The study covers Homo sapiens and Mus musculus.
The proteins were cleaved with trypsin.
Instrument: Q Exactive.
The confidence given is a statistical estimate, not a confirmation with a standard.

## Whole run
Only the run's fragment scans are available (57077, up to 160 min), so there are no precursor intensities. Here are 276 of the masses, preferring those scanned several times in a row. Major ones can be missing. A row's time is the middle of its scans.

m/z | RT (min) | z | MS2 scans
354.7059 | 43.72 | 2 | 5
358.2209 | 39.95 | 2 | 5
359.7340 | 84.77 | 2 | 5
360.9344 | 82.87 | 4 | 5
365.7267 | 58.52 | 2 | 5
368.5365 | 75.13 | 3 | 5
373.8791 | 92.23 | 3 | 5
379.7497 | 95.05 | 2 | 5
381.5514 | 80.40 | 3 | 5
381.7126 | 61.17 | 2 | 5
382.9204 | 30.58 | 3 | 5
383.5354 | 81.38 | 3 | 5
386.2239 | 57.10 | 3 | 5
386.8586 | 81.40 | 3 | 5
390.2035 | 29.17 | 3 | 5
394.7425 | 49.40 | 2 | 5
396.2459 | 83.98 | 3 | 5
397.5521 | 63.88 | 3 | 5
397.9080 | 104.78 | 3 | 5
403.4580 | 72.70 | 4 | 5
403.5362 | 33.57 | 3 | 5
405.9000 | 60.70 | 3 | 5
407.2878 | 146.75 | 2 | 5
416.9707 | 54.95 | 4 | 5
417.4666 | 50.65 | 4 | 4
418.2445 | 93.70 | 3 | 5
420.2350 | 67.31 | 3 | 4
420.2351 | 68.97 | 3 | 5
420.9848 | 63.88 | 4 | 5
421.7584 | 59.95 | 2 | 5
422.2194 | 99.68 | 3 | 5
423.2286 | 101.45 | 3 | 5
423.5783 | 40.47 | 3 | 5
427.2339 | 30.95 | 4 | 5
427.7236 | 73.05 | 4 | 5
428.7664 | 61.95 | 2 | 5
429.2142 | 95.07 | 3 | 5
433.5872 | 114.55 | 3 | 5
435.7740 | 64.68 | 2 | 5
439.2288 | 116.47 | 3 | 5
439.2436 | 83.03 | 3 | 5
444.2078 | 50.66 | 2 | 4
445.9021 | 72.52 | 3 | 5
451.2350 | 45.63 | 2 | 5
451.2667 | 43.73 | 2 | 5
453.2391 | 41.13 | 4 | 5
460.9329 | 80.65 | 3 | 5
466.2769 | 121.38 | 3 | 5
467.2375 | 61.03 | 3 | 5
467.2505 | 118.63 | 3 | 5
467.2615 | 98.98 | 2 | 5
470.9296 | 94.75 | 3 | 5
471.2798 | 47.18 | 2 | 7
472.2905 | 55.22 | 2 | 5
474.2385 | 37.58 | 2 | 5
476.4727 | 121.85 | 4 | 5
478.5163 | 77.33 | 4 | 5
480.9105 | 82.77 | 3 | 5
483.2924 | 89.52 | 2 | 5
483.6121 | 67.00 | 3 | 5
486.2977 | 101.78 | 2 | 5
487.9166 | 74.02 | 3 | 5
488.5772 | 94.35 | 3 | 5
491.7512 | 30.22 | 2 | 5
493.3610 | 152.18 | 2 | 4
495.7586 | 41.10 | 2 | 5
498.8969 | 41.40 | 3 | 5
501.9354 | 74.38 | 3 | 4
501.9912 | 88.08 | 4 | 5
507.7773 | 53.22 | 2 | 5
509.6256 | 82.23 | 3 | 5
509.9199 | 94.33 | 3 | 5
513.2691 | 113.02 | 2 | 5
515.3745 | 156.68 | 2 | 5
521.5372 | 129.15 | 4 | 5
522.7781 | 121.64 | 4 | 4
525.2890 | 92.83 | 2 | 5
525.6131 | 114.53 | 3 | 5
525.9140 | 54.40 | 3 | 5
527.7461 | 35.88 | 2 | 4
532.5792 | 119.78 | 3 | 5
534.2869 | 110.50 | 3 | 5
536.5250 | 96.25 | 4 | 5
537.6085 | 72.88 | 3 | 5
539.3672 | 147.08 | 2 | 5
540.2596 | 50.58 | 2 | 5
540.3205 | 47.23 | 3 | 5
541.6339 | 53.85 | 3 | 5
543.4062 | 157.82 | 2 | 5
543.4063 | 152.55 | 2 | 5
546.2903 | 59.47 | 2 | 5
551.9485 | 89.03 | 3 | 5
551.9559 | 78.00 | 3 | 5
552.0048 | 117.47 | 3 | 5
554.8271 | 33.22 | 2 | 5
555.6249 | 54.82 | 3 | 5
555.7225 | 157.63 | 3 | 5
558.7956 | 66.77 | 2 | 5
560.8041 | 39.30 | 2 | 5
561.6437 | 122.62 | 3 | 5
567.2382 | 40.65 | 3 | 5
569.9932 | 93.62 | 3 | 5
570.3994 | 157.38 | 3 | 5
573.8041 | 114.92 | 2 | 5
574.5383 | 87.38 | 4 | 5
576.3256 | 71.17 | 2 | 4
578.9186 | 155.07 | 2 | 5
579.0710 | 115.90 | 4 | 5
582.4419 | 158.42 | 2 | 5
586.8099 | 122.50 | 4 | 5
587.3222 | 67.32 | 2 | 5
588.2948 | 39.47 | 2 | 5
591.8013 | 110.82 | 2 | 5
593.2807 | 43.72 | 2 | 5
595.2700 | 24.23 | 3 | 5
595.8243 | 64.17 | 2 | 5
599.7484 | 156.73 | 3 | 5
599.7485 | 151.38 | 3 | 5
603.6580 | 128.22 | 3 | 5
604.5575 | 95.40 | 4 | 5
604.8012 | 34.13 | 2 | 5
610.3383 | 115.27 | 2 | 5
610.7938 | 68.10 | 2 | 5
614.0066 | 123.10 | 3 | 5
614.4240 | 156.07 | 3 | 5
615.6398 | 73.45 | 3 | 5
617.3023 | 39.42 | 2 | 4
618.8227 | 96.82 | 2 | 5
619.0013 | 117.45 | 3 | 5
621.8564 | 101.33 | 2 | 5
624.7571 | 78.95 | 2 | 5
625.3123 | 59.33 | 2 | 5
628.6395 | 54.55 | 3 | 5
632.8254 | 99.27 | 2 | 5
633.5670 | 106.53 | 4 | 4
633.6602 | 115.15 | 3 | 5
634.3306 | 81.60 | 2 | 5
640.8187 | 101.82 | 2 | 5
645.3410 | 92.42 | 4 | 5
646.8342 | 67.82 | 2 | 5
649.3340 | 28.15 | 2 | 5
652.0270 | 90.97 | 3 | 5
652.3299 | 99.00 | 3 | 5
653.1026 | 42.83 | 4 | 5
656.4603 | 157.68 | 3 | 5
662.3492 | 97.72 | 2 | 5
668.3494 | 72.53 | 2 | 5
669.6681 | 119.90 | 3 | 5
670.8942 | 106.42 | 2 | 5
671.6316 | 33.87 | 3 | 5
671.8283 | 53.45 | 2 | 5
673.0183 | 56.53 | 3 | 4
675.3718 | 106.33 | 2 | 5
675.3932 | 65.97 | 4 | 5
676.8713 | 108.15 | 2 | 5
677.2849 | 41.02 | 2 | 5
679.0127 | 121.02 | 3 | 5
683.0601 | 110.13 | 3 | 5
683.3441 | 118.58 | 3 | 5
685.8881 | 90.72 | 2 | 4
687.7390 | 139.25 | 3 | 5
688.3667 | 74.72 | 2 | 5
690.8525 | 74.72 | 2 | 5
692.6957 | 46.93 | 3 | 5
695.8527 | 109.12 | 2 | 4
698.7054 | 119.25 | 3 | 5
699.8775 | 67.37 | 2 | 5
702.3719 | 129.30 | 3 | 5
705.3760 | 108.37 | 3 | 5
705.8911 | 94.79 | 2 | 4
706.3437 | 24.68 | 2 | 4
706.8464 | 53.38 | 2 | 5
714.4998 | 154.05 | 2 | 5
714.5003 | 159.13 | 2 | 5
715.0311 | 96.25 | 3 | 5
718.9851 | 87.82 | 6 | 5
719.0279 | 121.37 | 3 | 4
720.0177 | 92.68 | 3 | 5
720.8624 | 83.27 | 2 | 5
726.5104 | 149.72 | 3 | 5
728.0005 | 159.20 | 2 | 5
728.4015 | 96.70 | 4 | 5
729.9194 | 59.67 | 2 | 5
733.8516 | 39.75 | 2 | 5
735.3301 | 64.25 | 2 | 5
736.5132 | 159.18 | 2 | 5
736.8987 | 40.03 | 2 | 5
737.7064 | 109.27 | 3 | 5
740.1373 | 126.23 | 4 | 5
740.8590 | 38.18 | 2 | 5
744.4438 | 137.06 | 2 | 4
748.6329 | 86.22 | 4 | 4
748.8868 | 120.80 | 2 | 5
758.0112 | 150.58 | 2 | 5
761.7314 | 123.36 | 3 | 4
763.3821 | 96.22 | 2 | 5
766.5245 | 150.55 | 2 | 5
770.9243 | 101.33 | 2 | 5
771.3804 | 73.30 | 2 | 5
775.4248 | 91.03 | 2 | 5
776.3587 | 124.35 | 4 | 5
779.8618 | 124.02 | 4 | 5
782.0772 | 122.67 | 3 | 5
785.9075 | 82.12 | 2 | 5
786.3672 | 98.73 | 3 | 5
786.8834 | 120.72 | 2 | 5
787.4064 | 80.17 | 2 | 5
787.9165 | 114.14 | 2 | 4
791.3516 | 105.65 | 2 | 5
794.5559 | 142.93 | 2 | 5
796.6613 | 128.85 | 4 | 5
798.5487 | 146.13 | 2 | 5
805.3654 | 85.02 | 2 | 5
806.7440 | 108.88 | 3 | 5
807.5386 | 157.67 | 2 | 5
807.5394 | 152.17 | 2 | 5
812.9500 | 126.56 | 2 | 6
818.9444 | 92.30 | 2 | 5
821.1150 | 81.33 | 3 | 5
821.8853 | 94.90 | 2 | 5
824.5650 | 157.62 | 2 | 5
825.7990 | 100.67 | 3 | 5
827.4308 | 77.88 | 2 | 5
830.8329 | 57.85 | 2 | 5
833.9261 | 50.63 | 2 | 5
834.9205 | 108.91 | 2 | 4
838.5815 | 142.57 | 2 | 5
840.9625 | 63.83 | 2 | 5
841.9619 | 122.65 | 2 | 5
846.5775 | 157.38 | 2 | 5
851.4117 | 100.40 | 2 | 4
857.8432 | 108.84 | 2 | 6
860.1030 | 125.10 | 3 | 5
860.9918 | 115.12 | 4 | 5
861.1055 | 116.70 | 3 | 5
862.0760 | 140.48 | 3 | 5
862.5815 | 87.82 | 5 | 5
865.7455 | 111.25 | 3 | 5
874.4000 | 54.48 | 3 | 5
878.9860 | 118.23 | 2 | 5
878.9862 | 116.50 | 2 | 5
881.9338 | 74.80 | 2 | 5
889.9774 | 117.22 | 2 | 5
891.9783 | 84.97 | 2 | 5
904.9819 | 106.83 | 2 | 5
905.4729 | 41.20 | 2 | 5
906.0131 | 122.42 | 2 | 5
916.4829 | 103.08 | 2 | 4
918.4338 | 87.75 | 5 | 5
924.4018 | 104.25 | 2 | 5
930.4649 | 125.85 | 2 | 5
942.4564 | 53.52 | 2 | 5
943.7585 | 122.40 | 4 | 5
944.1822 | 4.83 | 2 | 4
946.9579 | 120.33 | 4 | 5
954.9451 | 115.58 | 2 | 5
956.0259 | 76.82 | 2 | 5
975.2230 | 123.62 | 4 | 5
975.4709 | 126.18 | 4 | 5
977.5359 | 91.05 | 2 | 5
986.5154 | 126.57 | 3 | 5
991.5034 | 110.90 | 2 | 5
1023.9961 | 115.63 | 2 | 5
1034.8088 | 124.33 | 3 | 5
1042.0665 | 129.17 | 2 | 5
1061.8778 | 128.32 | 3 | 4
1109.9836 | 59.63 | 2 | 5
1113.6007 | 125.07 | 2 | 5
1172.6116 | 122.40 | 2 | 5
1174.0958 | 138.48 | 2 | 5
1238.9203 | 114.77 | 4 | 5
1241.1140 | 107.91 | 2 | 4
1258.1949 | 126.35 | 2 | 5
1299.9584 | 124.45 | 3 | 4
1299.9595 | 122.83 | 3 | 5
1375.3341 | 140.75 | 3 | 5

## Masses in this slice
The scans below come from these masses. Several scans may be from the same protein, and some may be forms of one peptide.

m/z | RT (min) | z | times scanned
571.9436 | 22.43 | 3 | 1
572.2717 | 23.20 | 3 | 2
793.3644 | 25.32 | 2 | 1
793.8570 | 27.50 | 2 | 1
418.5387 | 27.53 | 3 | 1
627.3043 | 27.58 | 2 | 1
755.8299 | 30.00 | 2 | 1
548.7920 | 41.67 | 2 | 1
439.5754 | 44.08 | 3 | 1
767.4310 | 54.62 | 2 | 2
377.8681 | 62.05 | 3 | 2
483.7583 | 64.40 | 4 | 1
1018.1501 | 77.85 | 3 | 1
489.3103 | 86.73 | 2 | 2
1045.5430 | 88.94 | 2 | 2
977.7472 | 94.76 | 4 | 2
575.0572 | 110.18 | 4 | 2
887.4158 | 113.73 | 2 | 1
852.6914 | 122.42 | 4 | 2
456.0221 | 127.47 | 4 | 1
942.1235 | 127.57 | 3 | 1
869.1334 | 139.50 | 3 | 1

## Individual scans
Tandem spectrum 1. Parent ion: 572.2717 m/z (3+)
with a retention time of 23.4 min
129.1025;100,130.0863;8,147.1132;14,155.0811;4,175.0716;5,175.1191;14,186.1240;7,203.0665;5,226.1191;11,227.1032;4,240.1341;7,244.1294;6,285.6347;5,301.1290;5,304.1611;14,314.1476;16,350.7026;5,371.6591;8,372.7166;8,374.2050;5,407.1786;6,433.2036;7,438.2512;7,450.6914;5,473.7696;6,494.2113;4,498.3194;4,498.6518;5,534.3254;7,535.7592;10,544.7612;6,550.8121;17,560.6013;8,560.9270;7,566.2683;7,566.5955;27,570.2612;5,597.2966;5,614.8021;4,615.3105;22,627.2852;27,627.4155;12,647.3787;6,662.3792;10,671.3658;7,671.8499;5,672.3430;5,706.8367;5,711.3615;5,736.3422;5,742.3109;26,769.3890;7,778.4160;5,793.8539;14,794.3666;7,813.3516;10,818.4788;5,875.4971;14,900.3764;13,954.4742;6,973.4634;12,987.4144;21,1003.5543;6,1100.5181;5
Plausible peptides:
1. KDENKLSSAN[Deamidated]GHEER (confidence 99%)
Marked peaks: 175.12 y1 | 304.16 y2 | 433.20 y3 | 570.26 y4 | 285.63 y4^2+ | 627.29 y5 | 314.15 y5^2+ | 742.31 y6 | 371.66 y6^2+ | 813.35 y7 | 407.18 y7^2+ | 900.38 y8 | 450.69 y8^2+ | 987.41 y9 | 494.21 y9^2+ | 614.80 y11^2+ | 736.34 y13^2+ | 793.85 y14^2+ | 244.13 b2 | 615.31 b5 | 544.76 b10^2+ | 226.12 b2-H2O | 227.10 b2-NH3 | 597.30 b5-H2O | 711.36 b6-NH3 | 535.76 b10-H2O^2+ | 566.27 precursor-H2O^3+ | 566.60 precursor-NH3^3+ | 175.07 SS internal

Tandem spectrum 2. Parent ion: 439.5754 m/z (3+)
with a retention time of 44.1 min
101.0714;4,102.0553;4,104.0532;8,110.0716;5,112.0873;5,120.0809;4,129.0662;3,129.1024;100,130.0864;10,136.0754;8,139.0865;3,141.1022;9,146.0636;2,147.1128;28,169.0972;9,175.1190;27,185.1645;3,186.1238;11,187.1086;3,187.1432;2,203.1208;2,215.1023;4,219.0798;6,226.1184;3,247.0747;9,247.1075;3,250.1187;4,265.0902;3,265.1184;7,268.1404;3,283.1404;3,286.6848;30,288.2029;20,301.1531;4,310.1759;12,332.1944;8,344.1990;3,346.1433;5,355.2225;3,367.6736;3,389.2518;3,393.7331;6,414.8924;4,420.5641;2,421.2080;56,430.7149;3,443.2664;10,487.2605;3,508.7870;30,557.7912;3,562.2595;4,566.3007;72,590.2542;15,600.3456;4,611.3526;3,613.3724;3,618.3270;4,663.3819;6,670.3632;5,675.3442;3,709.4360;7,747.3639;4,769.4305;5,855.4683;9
Plausible peptides:
1. GKDMVVDIQRR (confidence 99%)
Marked peaks: 175.12 y1 | 286.68 y4^2+ | 344.20 y5^2+ | 393.73 y6^2+ | 443.27 y7^2+ | 508.79 y8^2+ | 566.30 y9^2+ | 186.12 b2 | 301.15 b3 | 670.36 y5-NH3 | 769.43 y6-NH3 | 557.79 y9-NH3^2+ | 169.10 b2-NH3 | 283.14 b3-H2O | 421.21 b8-NH3^2+ | 187.11 VD-CO internal | 215.10 VD internal | 219.08 DM-CO internal | 247.07 DM internal | 346.14 DMV internal | 101.07 imm. Q | 104.05 imm. M | 112.09 imm. R-NH3

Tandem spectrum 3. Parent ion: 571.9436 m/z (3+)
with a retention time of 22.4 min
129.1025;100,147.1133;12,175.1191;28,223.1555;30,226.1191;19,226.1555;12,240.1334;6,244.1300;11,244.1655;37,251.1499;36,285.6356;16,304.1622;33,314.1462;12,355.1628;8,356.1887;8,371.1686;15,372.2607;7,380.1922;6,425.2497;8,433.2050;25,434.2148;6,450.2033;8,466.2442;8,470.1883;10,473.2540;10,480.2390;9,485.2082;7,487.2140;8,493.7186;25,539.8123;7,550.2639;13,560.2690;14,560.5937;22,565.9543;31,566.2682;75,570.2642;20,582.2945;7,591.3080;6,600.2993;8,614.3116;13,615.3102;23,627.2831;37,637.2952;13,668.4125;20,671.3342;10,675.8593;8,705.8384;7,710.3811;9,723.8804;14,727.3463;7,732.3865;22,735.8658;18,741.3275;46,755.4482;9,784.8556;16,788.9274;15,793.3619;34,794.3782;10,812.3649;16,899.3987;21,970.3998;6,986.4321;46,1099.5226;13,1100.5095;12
Against scan 1, the neutral mass is about 0.98 Da lighter. Recurring here: scan 1's b5, y1, y2, y3, y4, y4^2+, y5 and y5^2+. Moved by the same mass, divided by the ion's charge: scan 1's y6 to 741.33, y6^2+ to 371.17, y7 to 812.36, y8 to 899.40, y8^2+ to 450.20.
Plausible peptides:
1. KDENKLSSANGHEER (confidence 99%)
Marked peaks: 175.12 y1 | 304.16 y2 | 433.21 y3 | 570.26 y4 | 285.64 y4^2+ | 627.28 y5 | 314.15 y5^2+ | 741.33 y6 | 371.17 y6^2+ | 812.36 y7 | 899.40 y8 | 450.20 y8^2+ | 986.43 y9 | 493.72 y9^2+ | 1099.52 y10 | 550.26 y10^2+ | 614.31 y11^2+ | 671.33 y12^2+ | 793.36 y14^2+ | 244.13 b2 | 487.21 b4 | 615.31 b5 | 705.84 b13^2+ | 485.21 y9-NH3^2+ | 784.86 y14-NH3^2+ | 226.12 b2-H2O | 355.16 b3-H2O | 470.19 b4-NH3 | 710.38 b6-H2O | 356.19 b6-NH3^2+ | 566.27 precursor-NH3^3+

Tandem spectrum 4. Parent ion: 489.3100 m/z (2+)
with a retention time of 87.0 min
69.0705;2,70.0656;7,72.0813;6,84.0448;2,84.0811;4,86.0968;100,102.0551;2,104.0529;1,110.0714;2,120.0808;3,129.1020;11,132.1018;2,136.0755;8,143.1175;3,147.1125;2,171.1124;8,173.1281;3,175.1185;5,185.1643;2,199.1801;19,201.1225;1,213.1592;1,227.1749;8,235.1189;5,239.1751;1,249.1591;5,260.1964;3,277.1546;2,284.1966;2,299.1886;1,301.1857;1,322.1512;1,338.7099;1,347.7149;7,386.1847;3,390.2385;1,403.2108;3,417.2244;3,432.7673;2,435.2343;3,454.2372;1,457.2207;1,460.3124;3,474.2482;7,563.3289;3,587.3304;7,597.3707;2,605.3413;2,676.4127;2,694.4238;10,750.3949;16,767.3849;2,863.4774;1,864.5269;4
Plausible peptides:
1. IGLPHSIKL (confidence 99%)
Marked peaks: 132.10 y1 | 260.20 y2 | 460.31 y4 | 597.37 y5 | 299.19 y5^2+ | 694.42 y6 | 347.71 y6^2+ | 864.53 y8 | 432.77 y8^2+ | 171.11 b2 | 284.20 b3 | 605.34 b6 | 676.41 y6-H2O | 338.71 y6-H2O^2+ | 587.33 b6-H2O | 143.12 a2 | 173.13 SI-CO internal | 201.12 SI internal | 235.12 PH internal | 322.15 PHS internal | 435.23 LPHS internal | 563.33 PHSIK internal | 70.07 imm. P | 84.08 imm. K-NH3 | 86.10 imm. L/I | 110.07 imm. H

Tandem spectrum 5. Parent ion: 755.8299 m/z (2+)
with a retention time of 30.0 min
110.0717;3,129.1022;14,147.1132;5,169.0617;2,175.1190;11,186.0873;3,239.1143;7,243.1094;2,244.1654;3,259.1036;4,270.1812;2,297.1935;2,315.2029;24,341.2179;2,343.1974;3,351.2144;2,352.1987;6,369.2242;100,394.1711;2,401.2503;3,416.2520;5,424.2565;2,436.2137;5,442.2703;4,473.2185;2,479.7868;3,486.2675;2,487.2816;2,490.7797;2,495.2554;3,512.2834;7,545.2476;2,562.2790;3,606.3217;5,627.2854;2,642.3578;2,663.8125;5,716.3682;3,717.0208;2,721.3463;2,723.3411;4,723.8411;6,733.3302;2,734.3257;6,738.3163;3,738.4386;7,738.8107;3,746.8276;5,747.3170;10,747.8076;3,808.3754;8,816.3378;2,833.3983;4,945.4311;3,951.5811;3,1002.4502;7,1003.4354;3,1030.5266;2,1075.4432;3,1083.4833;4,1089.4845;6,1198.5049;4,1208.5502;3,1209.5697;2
Plausible peptides:
1. SGNYSGHSDGISSSR (confidence 99%)
Marked peaks: 175.12 y1 | 436.21 y4 | 606.32 y6 | 721.35 y7 | 808.38 y8 | 945.43 y9 | 473.22 y9^2+ | 1002.45 y10 | 1089.48 y11 | 545.25 y11^2+ | 259.10 b3 | 1075.44 b11 | 746.83 precursor-H2O^2+ | 747.32 precursor-NH3^2+ | 110.07 imm. H

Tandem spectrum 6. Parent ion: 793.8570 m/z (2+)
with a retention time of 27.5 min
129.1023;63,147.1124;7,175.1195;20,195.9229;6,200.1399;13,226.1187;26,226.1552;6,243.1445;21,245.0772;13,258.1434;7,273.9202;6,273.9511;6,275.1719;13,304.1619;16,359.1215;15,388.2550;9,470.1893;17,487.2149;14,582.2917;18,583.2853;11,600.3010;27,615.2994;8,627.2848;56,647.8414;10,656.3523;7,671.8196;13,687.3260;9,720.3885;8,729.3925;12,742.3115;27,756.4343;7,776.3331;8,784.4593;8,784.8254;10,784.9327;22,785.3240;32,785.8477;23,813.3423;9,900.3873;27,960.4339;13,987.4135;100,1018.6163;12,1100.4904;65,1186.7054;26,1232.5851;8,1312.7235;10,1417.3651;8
Compared with scan 1, the neutral mass is about 128.09 Da lighter. The peaks in common include scan 1's y1, y2, y5, y6, y7, y8 and y9. Shifted by that mass: that scan's b5 to 487.21 (b4 here).
Plausible peptides:
1. DENKLSSAN[Deamidated]GHEER (confidence 99%)
Marked peaks: 175.12 y1 | 304.16 y2 | 627.28 y5 | 742.31 y6 | 813.34 y7 | 900.39 y8 | 987.41 y9 | 1100.49 y10 | 671.82 y12^2+ | 245.08 b2 | 359.12 b3 | 487.21 b4 | 600.30 b5 | 687.33 b6 | 960.43 b9 | 470.19 b4-NH3 | 582.29 b5-H2O | 243.14 NK internal

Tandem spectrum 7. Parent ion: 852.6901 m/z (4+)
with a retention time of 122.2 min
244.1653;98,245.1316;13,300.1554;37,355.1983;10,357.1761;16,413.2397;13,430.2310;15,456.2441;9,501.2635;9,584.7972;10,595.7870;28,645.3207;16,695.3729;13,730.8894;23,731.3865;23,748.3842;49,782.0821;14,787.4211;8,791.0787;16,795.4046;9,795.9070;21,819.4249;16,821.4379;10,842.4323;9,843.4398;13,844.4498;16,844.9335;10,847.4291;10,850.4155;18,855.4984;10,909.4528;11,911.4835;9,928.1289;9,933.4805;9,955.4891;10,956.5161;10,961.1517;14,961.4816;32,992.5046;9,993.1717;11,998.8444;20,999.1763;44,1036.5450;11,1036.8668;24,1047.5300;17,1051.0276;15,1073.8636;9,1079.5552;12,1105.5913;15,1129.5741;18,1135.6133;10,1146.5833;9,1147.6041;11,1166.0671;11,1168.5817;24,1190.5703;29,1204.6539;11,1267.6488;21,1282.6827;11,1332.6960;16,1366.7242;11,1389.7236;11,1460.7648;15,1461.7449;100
Plausible peptides:
1. GIEILTDM[Oxidation]SRPVELSDRETLLNSATTSLNSK as its M+1 isotope (confidence 25%)
Marked peaks: 821.44 y8 | 1135.61 y11 | 961.15 y26^3+ | 998.84 y27^3+ | 1036.55 y28^3+ | 1079.56 y29^3+ | 300.16 b3 | 413.24 b4 | 1332.70 y13-NH3 | 1460.76 y14-H2O | 1461.74 y14-NH3 | 730.89 y14-H2O^2+ | 731.39 y14-NH3^2+ | 1129.57 y21-NH3^2+ | 961.48 y26^3+ isotope | 999.18 y27^3+ isotope

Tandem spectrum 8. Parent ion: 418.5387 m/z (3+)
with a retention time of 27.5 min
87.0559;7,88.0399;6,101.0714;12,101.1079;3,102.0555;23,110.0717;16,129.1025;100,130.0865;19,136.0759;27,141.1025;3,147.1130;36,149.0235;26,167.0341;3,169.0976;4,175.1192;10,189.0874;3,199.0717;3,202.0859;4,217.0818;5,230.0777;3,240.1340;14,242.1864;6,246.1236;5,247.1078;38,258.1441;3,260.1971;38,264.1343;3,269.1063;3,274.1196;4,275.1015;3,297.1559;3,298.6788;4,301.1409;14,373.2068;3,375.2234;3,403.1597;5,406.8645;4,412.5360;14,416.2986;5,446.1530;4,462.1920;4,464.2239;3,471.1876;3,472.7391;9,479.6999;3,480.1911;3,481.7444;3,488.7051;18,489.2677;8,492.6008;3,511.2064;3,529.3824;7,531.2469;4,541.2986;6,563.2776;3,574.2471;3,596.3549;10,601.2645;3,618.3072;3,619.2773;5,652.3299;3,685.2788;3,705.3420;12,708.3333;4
Plausible peptides:
1. QYEKSENDLK (confidence 99%)
Marked peaks: 147.11 y1 | 260.20 y2 | 375.22 y3 | 489.27 y4 | 618.31 y5 | 705.34 y6 | 481.74 y8^2+ | 563.28 y9^2+ | 129.10 y1-H2O | 130.09 y1-NH3 | 242.19 y2-H2O | 472.74 y8-H2O^2+ | 274.12 b2-H2O | 275.10 b2-NH3 | 403.16 b3-H2O | 619.28 b5-NH3 | 488.71 b8-H2O^2+ | 101.07 a1 | 264.13 a2 | 412.54 precursor-H2O^3+ | 446.15 SEND internal | 87.06 imm. N | 88.04 imm. D | 101.11 imm. K | 102.06 imm. E | 136.08 imm. Y

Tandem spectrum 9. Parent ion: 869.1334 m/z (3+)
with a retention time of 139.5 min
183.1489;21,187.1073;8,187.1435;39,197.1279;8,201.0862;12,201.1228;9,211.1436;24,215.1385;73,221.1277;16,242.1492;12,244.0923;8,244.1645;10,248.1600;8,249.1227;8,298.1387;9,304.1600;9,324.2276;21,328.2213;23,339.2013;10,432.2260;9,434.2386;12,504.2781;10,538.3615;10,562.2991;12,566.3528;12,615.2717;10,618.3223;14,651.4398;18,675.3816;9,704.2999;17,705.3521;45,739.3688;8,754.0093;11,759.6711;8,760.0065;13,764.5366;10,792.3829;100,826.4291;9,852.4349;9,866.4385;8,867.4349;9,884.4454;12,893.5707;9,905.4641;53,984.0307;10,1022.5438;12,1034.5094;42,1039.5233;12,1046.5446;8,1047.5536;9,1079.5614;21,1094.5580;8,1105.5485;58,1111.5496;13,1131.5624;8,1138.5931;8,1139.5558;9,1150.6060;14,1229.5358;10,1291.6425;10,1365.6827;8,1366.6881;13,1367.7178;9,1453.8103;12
Plausible peptides:
1. VSEPLLWELFLQAGPVVNTHMPK (confidence 90%)
Marked peaks: 244.16 y2 | 826.43 y7 | 1022.54 y9 | 1079.56 y10 | 1150.61 y11 | 984.03 y17^2+ | 187.11 b2 | 298.14 b3-H2O

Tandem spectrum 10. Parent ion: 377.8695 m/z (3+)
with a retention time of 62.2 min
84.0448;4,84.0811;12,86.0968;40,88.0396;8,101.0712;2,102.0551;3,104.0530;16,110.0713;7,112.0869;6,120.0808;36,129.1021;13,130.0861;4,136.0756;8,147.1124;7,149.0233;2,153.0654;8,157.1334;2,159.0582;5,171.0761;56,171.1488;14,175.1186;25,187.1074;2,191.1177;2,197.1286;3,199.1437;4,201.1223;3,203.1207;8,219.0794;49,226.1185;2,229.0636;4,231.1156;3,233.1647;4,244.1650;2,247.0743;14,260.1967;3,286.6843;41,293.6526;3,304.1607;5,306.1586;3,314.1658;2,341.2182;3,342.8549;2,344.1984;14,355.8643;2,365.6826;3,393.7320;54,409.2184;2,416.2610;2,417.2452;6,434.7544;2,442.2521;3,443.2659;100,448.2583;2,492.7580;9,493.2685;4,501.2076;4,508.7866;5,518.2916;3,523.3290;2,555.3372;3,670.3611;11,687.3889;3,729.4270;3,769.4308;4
Compared with scan 2, the neutral mass is about 185.12 Da lighter. Shared peaks include scan 2's y1, y4^2+, y5^2+, y6^2+, y7^2+ and y8^2+.
Plausible peptides:
1. DMVVDIQRR (confidence 99%)
Marked peaks: 175.12 y1 | 286.68 y4^2+ | 687.39 y5 | 344.20 y5^2+ | 393.73 y6^2+ | 443.27 y7^2+ | 508.79 y8^2+ | 247.07 b2 | 442.25 y3-NH3 | 555.34 y4-NH3 | 670.36 y5-NH3 | 769.43 y6-NH3 | 434.75 y7-NH3^2+ | 229.06 b2-H2O | 88.04 a1 | 219.08 a2 | 171.15 VV-CO internal | 199.14 VV internal | 203.12 MV-CO internal | 231.12 MV internal | 84.04 imm. Q-NH3 | 86.10 imm. L/I | 101.07 imm. Q | 104.05 imm. M | 112.09 imm. R-NH3

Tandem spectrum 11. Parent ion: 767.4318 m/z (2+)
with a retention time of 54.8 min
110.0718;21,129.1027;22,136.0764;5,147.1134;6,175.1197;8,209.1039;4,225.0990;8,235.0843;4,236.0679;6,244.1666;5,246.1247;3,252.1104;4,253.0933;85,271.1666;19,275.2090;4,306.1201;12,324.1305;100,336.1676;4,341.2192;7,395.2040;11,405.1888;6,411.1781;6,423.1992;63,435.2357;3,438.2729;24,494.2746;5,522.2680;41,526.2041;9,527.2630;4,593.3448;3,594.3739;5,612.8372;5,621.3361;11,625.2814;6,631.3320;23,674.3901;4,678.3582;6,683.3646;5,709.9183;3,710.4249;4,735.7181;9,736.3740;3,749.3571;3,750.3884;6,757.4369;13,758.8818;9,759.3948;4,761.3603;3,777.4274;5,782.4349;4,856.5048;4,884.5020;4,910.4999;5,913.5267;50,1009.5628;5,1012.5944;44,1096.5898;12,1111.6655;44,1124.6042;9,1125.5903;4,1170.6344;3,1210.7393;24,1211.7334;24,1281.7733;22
Plausible peptides:
1. DHAVVVGVYRPPPK (confidence 99%)
Marked peaks: 147.11 y1 | 244.17 y2 | 341.22 y3 | 438.27 y4 | 594.37 y5 | 757.44 y6 | 856.50 y7 | 913.53 y8 | 1012.59 y9 | 1111.67 y10 | 1210.74 y11 | 1281.77 y12 | 709.92 y13^2+ | 253.09 b2 | 324.13 b3 | 423.20 b4 | 522.27 b5 | 621.34 b6 | 678.36 b7 | 777.43 b8 | 1096.59 b10 | 129.10 y1-H2O | 235.08 b2-H2O | 306.12 b3-H2O | 405.19 b4-H2O | 225.10 a2 | 395.20 a4 | 494.27 a5 | 593.34 a6 | 209.10 HA internal | 110.07 imm. H | 136.08 imm. Y | 710.42 y13^2+ isotope | 1211.73 y11 isotope

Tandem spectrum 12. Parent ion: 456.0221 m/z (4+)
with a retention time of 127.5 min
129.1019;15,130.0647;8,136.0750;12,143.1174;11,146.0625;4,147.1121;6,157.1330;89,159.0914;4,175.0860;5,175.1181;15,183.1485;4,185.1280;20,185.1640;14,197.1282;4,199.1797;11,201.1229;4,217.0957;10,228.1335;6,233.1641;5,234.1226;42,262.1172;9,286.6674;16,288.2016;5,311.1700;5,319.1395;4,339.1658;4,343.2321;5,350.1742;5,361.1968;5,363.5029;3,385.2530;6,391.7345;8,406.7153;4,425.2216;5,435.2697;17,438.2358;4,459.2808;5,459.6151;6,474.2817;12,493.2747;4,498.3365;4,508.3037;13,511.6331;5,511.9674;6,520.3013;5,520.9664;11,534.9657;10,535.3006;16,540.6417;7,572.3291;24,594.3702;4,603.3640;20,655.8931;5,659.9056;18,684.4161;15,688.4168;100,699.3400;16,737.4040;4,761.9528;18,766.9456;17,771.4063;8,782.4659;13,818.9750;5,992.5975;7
Plausible peptides:
1. ALNFGLGRPLPLHFLR (confidence 99%)
Marked peaks: 175.12 y1 | 288.20 y2 | 435.27 y3 | 572.33 y4 | 286.67 y4^2+ | 782.47 y6 | 391.73 y6^2+ | 992.60 y8 | 603.36 y10^2+ | 659.91 y11^2+ | 688.42 y12^2+ | 459.28 y12^3+ | 761.95 y13^2+ | 508.30 y13^3+ | 818.98 y14^2+ | 185.13 b2 | 520.30 b10^2+ | 157.13 a2 | 228.13 LN internal | 234.12 NF-CO internal | 262.12 NF internal | 319.14 NFG internal | 459.62 y12^3+ isotope

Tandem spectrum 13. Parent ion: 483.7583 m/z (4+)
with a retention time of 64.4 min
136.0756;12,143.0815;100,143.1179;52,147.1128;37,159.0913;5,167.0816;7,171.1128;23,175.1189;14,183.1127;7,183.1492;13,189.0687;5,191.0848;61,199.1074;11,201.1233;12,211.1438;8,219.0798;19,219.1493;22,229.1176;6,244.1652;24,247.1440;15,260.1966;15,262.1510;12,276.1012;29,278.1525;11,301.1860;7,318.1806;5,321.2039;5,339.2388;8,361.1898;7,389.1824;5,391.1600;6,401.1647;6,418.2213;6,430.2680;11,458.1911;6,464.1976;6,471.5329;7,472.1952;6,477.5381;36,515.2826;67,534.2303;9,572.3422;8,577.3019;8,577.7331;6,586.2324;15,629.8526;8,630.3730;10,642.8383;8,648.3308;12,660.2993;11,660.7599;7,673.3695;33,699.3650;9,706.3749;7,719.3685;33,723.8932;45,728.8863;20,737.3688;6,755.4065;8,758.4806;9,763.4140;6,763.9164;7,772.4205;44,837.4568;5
Plausible peptides:
1. SMGLPTSDEQKKQEILK (confidence 99%)
Marked peaks: 147.11 y1 | 260.20 y2 | 758.48 y6 | 572.34 y9^2+ | 629.85 y10^2+ | 673.37 y11^2+ | 723.89 y12^2+ | 772.42 y13^2+ | 515.28 y13^3+ | 219.08 b2 | 276.10 b3 | 389.18 b4 | 763.41 y13-H2O^2+ | 191.08 a2 | 361.19 a4 | 401.16 PTSD internal | 763.92 y13-H2O^2+ isotope

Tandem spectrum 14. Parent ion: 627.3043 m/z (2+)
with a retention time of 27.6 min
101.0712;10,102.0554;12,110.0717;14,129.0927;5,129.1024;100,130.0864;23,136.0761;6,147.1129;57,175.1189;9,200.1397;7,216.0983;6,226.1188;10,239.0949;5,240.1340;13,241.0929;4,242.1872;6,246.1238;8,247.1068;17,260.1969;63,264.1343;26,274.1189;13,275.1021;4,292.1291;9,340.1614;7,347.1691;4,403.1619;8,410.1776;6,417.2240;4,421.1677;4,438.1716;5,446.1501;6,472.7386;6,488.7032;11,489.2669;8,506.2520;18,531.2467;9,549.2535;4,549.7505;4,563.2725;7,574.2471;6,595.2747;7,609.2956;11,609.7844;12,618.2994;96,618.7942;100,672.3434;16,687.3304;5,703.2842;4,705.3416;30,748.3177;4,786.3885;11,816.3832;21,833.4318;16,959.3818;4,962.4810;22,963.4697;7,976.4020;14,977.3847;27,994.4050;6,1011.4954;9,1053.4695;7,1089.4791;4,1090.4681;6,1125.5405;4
Same neutral mass as scan 8, at another charge and at about the same time. Recurring here: scan 8's y1, y2, y4, y5, y6 and y9^2+.
Plausible peptides:
1. QYEKSENDLK (confidence 99%)
Marked peaks: 147.11 y1 | 260.20 y2 | 489.27 y4 | 618.30 y5 | 705.34 y6 | 833.43 y7 | 417.22 y7^2+ | 962.48 y8 | 1125.54 y9 | 563.27 y9^2+ | 292.13 b2 | 421.17 b3 | 994.41 b8 | 129.10 y1-H2O | 130.09 y1-NH3 | 242.19 y2-H2O | 687.33 y6-H2O | 472.74 y8-H2O^2+ | 274.12 b2-H2O | 275.10 b2-NH3 | 403.16 b3-H2O | 748.32 b6-NH3 | 976.40 b8-H2O | 977.38 b8-NH3 | 488.70 b8-H2O^2+ | 1089.48 b9-H2O | 1090.47 b9-NH3 | 101.07 a1 | 264.13 a2 | 618.79 precursor-NH3^2+ | 446.15 SEND internal | 102.06 imm. E | 136.08 imm. Y

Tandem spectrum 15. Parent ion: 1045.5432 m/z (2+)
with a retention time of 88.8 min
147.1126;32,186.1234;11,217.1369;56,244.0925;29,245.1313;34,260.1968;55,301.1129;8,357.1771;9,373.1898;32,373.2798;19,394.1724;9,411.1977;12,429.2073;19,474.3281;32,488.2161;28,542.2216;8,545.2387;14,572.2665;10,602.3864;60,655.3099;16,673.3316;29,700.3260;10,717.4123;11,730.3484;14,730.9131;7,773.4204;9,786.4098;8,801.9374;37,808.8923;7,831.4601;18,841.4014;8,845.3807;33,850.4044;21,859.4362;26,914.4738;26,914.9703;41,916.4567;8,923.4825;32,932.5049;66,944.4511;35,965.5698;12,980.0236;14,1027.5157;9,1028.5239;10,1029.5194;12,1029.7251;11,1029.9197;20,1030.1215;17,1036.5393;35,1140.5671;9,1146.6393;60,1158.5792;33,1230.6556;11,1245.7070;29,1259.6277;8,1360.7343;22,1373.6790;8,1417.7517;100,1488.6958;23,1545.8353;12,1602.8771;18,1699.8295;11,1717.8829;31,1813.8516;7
Plausible peptides:
1. MIQDGKGDVTITNDGATILK (confidence 99%)
Marked peaks: 147.11 y1 | 260.20 y2 | 373.28 y3 | 474.33 y4 | 602.39 y6 | 717.41 y7 | 831.46 y8 | 932.50 y9 | 1146.64 y11 | 1245.71 y12 | 1360.73 y13 | 1417.75 y14 | 1545.84 y15 | 773.42 y15^2+ | 1602.88 y16 | 801.94 y16^2+ | 1717.88 y17 | 923.48 y18^2+ | 980.02 y19^2+ | 245.13 b2 | 373.19 b3 | 488.22 b4 | 545.24 b5 | 673.33 b6 | 730.35 b7 | 845.38 b8 | 944.45 b9 | 1158.58 b11 | 1259.63 b12 | 1373.68 b13 | 1488.70 b14 | 914.47 y18-H2O^2+ | 914.97 y18-NH3^2+ | 1140.57 b11-H2O | 850.40 b17-H2O^2+ | 1813.85 b18-NH3 | 217.14 a2 | 916.46 a9 | 1036.54 precursor-H2O^2+ | 186.12 GK internal | 244.09 QD internal | 301.11 QDG internal | 357.18 IQD internal | 429.21 QDGK internal

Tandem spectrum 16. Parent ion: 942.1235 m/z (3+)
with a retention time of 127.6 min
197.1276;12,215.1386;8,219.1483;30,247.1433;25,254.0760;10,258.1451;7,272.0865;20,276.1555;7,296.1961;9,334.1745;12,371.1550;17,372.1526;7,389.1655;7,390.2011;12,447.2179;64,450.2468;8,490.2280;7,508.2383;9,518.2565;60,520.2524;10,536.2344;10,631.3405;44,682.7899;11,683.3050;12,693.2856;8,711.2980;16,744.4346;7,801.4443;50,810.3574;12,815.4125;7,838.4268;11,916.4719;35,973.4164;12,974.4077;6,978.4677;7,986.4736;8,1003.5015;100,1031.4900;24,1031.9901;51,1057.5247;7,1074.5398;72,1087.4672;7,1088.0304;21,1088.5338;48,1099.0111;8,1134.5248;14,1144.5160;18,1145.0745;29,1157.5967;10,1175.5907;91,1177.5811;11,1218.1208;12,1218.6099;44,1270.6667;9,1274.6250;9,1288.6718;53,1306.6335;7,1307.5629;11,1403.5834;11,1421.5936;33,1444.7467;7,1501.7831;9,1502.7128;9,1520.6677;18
Plausible peptides:
1. DSSVFILGN[Deamidated]TDRPDASAVYLHDFQR (confidence 60%)
Marked peaks: 450.25 y3 | 815.41 y6 | 978.47 y7 | 1031.99 y18^2+ | 1088.53 y19^2+ | 1145.07 y20^2+ | 1218.61 y21^2+ | 389.17 b4 | 536.23 b5 | 1306.63 b12 | 272.09 b3-H2O | 371.16 b4-H2O | 508.24 a5

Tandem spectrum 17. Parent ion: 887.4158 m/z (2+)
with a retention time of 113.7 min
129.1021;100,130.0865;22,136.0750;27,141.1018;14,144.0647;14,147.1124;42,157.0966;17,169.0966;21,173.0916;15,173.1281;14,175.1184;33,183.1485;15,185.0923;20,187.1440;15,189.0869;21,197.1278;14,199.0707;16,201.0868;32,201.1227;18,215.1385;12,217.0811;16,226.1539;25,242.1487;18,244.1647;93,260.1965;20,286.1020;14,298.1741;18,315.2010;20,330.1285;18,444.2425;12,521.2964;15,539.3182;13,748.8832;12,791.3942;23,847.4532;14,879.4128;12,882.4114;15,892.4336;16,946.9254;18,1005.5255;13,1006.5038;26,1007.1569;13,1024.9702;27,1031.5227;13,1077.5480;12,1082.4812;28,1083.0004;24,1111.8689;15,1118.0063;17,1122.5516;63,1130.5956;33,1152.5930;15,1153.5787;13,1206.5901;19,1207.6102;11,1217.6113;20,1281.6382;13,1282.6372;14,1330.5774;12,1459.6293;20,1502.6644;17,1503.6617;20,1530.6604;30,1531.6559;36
Plausible peptides:
1. AEEYEFLTPVEEAPK with a sodium ion in place of a proton (+21.982 Da); the site is not settled (confidence 90%)
Marked peaks: 147.11 y1 | 244.16 y2 | 315.20 y3 | 444.24 y4 | 791.39 y7 | 892.43 y8 | 1005.53 y9 | 1152.59 y10 | 1281.64 y11 | 201.09 b2 | 330.13 b3 | 1330.58 b11 | 1459.63 b12 | 1530.66 b13 | 129.10 y1-H2O | 130.09 y1-NH3 | 226.15 y2-H2O | 298.17 y3-NH3 | 173.09 a2 | 1502.66 a13 | 136.08 imm. Y | 1282.64 y11 isotope | 1503.66 a13 isotope | 1531.66 b13 isotope

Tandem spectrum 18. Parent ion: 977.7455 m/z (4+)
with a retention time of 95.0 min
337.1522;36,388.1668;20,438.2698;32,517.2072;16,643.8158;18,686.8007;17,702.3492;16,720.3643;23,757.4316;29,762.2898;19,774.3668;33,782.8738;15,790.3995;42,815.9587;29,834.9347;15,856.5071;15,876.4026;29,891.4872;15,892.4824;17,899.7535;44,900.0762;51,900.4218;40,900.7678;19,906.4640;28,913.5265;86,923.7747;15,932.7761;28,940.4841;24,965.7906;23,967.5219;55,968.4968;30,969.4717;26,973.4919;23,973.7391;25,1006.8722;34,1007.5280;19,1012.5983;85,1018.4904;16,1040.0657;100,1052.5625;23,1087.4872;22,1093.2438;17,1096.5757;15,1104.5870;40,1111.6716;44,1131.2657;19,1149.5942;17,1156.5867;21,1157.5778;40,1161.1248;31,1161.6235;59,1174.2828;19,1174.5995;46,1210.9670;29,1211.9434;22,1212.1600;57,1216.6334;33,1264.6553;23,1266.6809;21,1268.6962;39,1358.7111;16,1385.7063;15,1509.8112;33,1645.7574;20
Plausible peptides:
1. MQQENMKPQEQLTLEPYERDHAVVVGVYRPPPK as its M+1 isotope (confidence 60%)
2. MQQEN[Deamidated]MKPQEQLTLEPYERDHAVVVGVYRPPPK (confidence 10%)
3. MQQENMKPQEQ[Deamidated]LTLEPYERDHAVVVGVYRPPPK (confidence 5%)
4. MQQENMKPQ[Deamidated]EQLTLEPYERDHAVVVGVYRPPPK (confidence 5%)
Marked peaks, taking the likeliest candidate: 438.27 y4 | 757.43 y6 | 856.51 y7 | 913.53 y8 | 1012.60 y9 | 1111.67 y10 | 1040.07 y18^2+ | 1104.59 y19^2+ | 1161.12 y20^2+ | 1216.63 y31^3+ | 388.17 b3 | 517.21 b4 | 762.29 b6 | 686.80 b11^2+ | 899.75 b22^3+ | 932.78 b23^3+ | 965.79 b24^3+ | 1161.62 y20^2+ isotope

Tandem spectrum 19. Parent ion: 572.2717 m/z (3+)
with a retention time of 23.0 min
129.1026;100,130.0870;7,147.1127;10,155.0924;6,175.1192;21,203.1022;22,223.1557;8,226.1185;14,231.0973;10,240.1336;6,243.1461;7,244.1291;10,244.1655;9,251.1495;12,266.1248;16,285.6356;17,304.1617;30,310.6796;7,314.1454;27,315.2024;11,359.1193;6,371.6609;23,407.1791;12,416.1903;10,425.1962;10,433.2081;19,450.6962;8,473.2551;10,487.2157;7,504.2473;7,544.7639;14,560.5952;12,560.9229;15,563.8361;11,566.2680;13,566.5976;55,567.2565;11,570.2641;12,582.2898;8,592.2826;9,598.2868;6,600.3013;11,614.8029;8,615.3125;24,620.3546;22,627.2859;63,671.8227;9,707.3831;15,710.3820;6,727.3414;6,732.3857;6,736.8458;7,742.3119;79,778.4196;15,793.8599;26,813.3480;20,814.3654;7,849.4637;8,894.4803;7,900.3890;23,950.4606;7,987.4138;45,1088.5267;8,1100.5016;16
The same precursor as scan 1 and at about the same time. The peaks in common include scan 1's y6^2+, y7, y7^2+, y8, y8^2+, y9, y11^2+ and y14^2+.
Plausible peptides:
1. KDENKLSSAN[Deamidated]GHEER (confidence 99%)
Marked peaks: 175.12 y1 | 304.16 y2 | 433.21 y3 | 570.26 y4 | 285.64 y4^2+ | 627.29 y5 | 314.15 y5^2+ | 742.31 y6 | 371.66 y6^2+ | 813.35 y7 | 407.18 y7^2+ | 900.39 y8 | 450.70 y8^2+ | 987.41 y9 | 1100.50 y10 | 614.80 y11^2+ | 671.82 y12^2+ | 793.86 y14^2+ | 244.13 b2 | 487.22 b4 | 615.31 b5 | 1088.53 b10 | 544.76 b10^2+ | 727.34 y13-H2O^2+ | 226.12 b2-H2O | 598.29 b5-NH3 | 710.38 b6-H2O | 566.27 precursor-H2O^3+ | 566.60 precursor-NH3^3+ | 243.15 NK internal | 359.12 DEN internal

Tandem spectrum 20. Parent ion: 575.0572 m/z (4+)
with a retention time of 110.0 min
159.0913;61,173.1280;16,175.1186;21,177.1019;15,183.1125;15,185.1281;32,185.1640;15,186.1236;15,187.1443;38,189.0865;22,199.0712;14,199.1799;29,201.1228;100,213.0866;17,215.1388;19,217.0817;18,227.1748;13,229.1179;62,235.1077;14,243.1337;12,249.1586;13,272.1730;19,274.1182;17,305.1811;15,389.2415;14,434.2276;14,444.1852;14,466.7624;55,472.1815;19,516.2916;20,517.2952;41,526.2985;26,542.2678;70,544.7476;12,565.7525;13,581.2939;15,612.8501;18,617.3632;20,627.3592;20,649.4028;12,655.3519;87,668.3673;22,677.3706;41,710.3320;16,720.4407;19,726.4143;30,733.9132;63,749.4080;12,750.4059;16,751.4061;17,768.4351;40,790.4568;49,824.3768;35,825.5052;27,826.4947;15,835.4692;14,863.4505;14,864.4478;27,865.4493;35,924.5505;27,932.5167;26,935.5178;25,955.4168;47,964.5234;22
Plausible peptides:
1. VEESSWLIEDGKVVTVHLEK (confidence 90%)
Marked peaks: 389.24 y3 | 526.30 y4 | 726.41 y6 | 924.55 y8 | 612.85 y11^2+ | 677.37 y12^2+ | 733.91 y13^2+ | 790.46 y14^2+ | 229.12 b2 | 668.37 y12-H2O^2+ | 201.12 a2 | 159.09 imm. W

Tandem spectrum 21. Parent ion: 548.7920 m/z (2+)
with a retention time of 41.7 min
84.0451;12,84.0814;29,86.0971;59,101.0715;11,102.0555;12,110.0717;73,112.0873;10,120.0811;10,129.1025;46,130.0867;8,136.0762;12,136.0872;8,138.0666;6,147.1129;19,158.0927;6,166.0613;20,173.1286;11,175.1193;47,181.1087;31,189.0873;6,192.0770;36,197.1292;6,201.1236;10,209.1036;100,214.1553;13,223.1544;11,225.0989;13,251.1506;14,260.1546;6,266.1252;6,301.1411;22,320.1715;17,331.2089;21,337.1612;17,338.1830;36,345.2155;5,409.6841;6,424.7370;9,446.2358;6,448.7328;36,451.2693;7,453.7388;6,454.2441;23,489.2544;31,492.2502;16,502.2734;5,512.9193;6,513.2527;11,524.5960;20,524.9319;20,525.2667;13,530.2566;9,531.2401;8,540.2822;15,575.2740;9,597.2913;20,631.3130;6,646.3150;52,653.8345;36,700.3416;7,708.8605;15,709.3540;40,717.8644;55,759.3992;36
Plausible peptides:
1. LSHIAEDVGR (confidence 99%)
Marked peaks: 175.12 y1 | 331.21 y3 | 446.24 y4 | 575.27 y5 | 646.32 y6 | 759.40 y7 | 448.73 y8^2+ | 492.25 y9^2+ | 201.12 b2 | 338.18 b3 | 451.27 b4 | 158.09 y1-NH3 | 320.17 b3-H2O | 173.13 a2 | 540.28 precursor-NH3^2+ | 84.05 imm. E-H2O | 86.10 imm. L/I | 102.06 imm. E | 110.07 imm. H | 112.09 imm. R-NH3

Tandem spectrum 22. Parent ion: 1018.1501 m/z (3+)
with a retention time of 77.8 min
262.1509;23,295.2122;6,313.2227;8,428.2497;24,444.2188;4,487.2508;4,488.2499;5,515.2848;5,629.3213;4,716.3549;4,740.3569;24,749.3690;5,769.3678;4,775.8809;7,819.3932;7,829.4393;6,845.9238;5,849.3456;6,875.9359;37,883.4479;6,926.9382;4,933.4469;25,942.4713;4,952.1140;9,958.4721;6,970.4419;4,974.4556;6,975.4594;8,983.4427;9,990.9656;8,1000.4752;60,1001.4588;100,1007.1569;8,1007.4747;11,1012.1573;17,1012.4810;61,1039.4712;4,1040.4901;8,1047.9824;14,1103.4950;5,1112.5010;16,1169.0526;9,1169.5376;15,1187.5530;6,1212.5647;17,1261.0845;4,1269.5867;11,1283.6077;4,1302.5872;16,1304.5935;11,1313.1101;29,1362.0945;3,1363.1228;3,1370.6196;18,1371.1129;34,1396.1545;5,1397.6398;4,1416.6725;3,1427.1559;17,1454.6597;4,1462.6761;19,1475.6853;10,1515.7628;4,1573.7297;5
Plausible peptides:
1. KALDSNSLENDDLSAPGREPGHFNPESR (confidence 99%)
Marked peaks: 262.15 y2 | 488.25 y4 | 749.37 y6 | 1040.49 y9 | 1169.54 y10 | 740.36 y13^2+ | 775.88 y14^2+ | 819.39 y15^2+ | 875.94 y16^2+ | 933.45 y17^2+ | 990.97 y18^2+ | 1047.98 y19^2+ | 1112.50 y20^2+ | 1169.05 y21^2+ | 1212.56 y22^2+ | 1269.59 y23^2+ | 1313.11 y24^2+ | 1370.62 y25^2+ | 1427.16 y26^2+ | 1462.68 y27^2+ | 975.46 y27^3+ | 313.22 b3 | 428.25 b4 | 515.28 b5 | 629.32 b6 | 716.35 b7 | 829.44 b8 | 958.47 b9 | 1187.55 b11 | 1302.59 b12 | 1573.73 b15 | 942.47 b18^2+ | 1396.15 b26^2+ | 1039.47 y19-NH3^2+ | 1103.50 y20-H2O^2+ | 1261.08 y23-NH3^2+ | 1304.59 y24-NH3^2+ | 1362.09 y25-NH3^2+ | 295.21 b3-H2O | 1397.64 b13-H2O | 1012.16 precursor-H2O^3+ | 1012.48 precursor-NH3^3+ | 1371.11 y25^2+ isotope

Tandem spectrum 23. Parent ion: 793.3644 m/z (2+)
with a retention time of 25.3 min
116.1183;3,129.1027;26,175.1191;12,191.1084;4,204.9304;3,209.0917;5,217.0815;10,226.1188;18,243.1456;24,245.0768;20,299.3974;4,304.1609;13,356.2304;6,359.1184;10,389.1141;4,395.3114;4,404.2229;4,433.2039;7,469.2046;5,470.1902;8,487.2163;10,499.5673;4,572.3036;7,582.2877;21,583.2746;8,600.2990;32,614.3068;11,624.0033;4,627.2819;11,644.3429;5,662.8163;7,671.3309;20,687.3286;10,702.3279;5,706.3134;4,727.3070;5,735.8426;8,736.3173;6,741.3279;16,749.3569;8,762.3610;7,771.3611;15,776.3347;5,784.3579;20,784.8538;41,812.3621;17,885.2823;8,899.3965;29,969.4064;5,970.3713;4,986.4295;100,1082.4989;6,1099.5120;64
Relative to scan 6, this peptide measures about 0.99 Da lighter. Recurring here: that scan's b2, b3, b4, b5, b6, y1, y2 and y5. Moved by the same mass: that scan's y6 to 741.33, y7 to 812.36, y8 to 899.40, y9 to 986.43, y10 to 1099.51.
Plausible peptides:
1. DENKLSSANGHEER (confidence 99%)
Marked peaks: 175.12 y1 | 304.16 y2 | 433.20 y3 | 627.28 y5 | 741.33 y6 | 812.36 y7 | 899.40 y8 | 986.43 y9 | 1099.51 y10 | 614.31 y11^2+ | 671.33 y12^2+ | 735.84 y13^2+ | 245.08 b2 | 359.12 b3 | 487.22 b4 | 600.30 b5 | 687.33 b6 | 706.31 b13^2+ | 969.41 y9-NH3 | 662.82 y12-NH3^2+ | 469.20 b4-H2O | 470.19 b4-NH3 | 582.29 b5-H2O | 583.27 b5-NH3 | 217.08 a2 | 572.30 a5 | 784.36 precursor-H2O^2+ | 784.85 precursor-NH3^2+ | 243.15 NK internal | 356.23 NKL internal

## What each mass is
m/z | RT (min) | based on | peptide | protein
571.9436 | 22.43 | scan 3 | KDENKLSSANGHEER | RBM39
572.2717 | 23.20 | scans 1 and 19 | KDENKLSSAN[Deamidated]GHEER | RBM39
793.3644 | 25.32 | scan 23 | DENKLSSANGHEER | RBM39
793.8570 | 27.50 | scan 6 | DENKLSSAN[Deamidated]GHEER | RBM39
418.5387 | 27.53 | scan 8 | QYEKSENDLK | PSMC6
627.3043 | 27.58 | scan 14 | QYEKSENDLK | PSMC6
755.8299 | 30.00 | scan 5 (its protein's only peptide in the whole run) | SGNYSGHSDGISSSR | ARHGAP21 (rests on one peptide)
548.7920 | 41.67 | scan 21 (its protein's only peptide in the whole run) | LSHIAEDVGR | ARHGAP4 (rests on one peptide)
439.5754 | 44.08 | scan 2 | GKDMVVDIQRR | NUDC
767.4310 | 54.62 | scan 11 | DHAVVVGVYRPPPK | FBL (or a close relative)
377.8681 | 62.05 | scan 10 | DMVVDIQRR | NUDC
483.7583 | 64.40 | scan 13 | SMGLPTSDEQKKQEILK | NUDC
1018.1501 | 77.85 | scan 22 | KALDSNSLENDDLSAPGREPGHFNPESR | LRRFIP1
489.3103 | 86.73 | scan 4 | IGLPHSIKL | RBM39
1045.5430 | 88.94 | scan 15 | MIQDGKGDVTITNDGATILK | CCT4
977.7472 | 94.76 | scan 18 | MQQENMKPQEQLTLEPYERDHAVVVGVYRPPPK as its M+1 isotope (modification uncertain) | FBL
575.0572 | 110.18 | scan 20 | VEESSWLIEDGKVVTVHLEK | NUDC
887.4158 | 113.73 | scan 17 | AEEYEFLTPVEEAPK and a sodium ion in place of a proton (+21.982 Da), position not fixed by the fragments | ARHGDIA
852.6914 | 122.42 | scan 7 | GIEILTDM[Oxidation]SRPVELSDRETLLNSATTSLNSK as its M+1 isotope (only a guess) | CCT4, if the peptide is right
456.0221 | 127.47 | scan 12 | ALNFGLGRPLPLHFLR | CCNB1
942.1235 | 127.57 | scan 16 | DSSVFILGN[Deamidated]TDRPDASAVYLHDFQR (uncertain) | PLCG2, if the peptide is right
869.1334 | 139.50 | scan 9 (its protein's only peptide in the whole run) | VSEPLLWELFLQAGPVVNTHMPK | SF3B4 (rests on one peptide)

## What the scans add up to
- Scans 1, 3, 4, 6, 19 and 23: 3 peptides of RNA-binding protein 39 (RBM39, Q14498). These scans cover residues 17-31 and 112-120 of its 530 residues.
- Scans 2, 10, 13 and 20: 4 peptides of Nuclear migration protein nudC (NUDC, Q9Y266). These scans cover residues 195-205, 228-247 and 298-314 of its 331 residues.
- Scans 11 and 18: 2 peptides of rRNA 2'-O-methyltransferase fibrillarin (FBL, P22087). These scans cover residues 286-318 of its 321 residues. 1 of the peptides could also come from a close relative.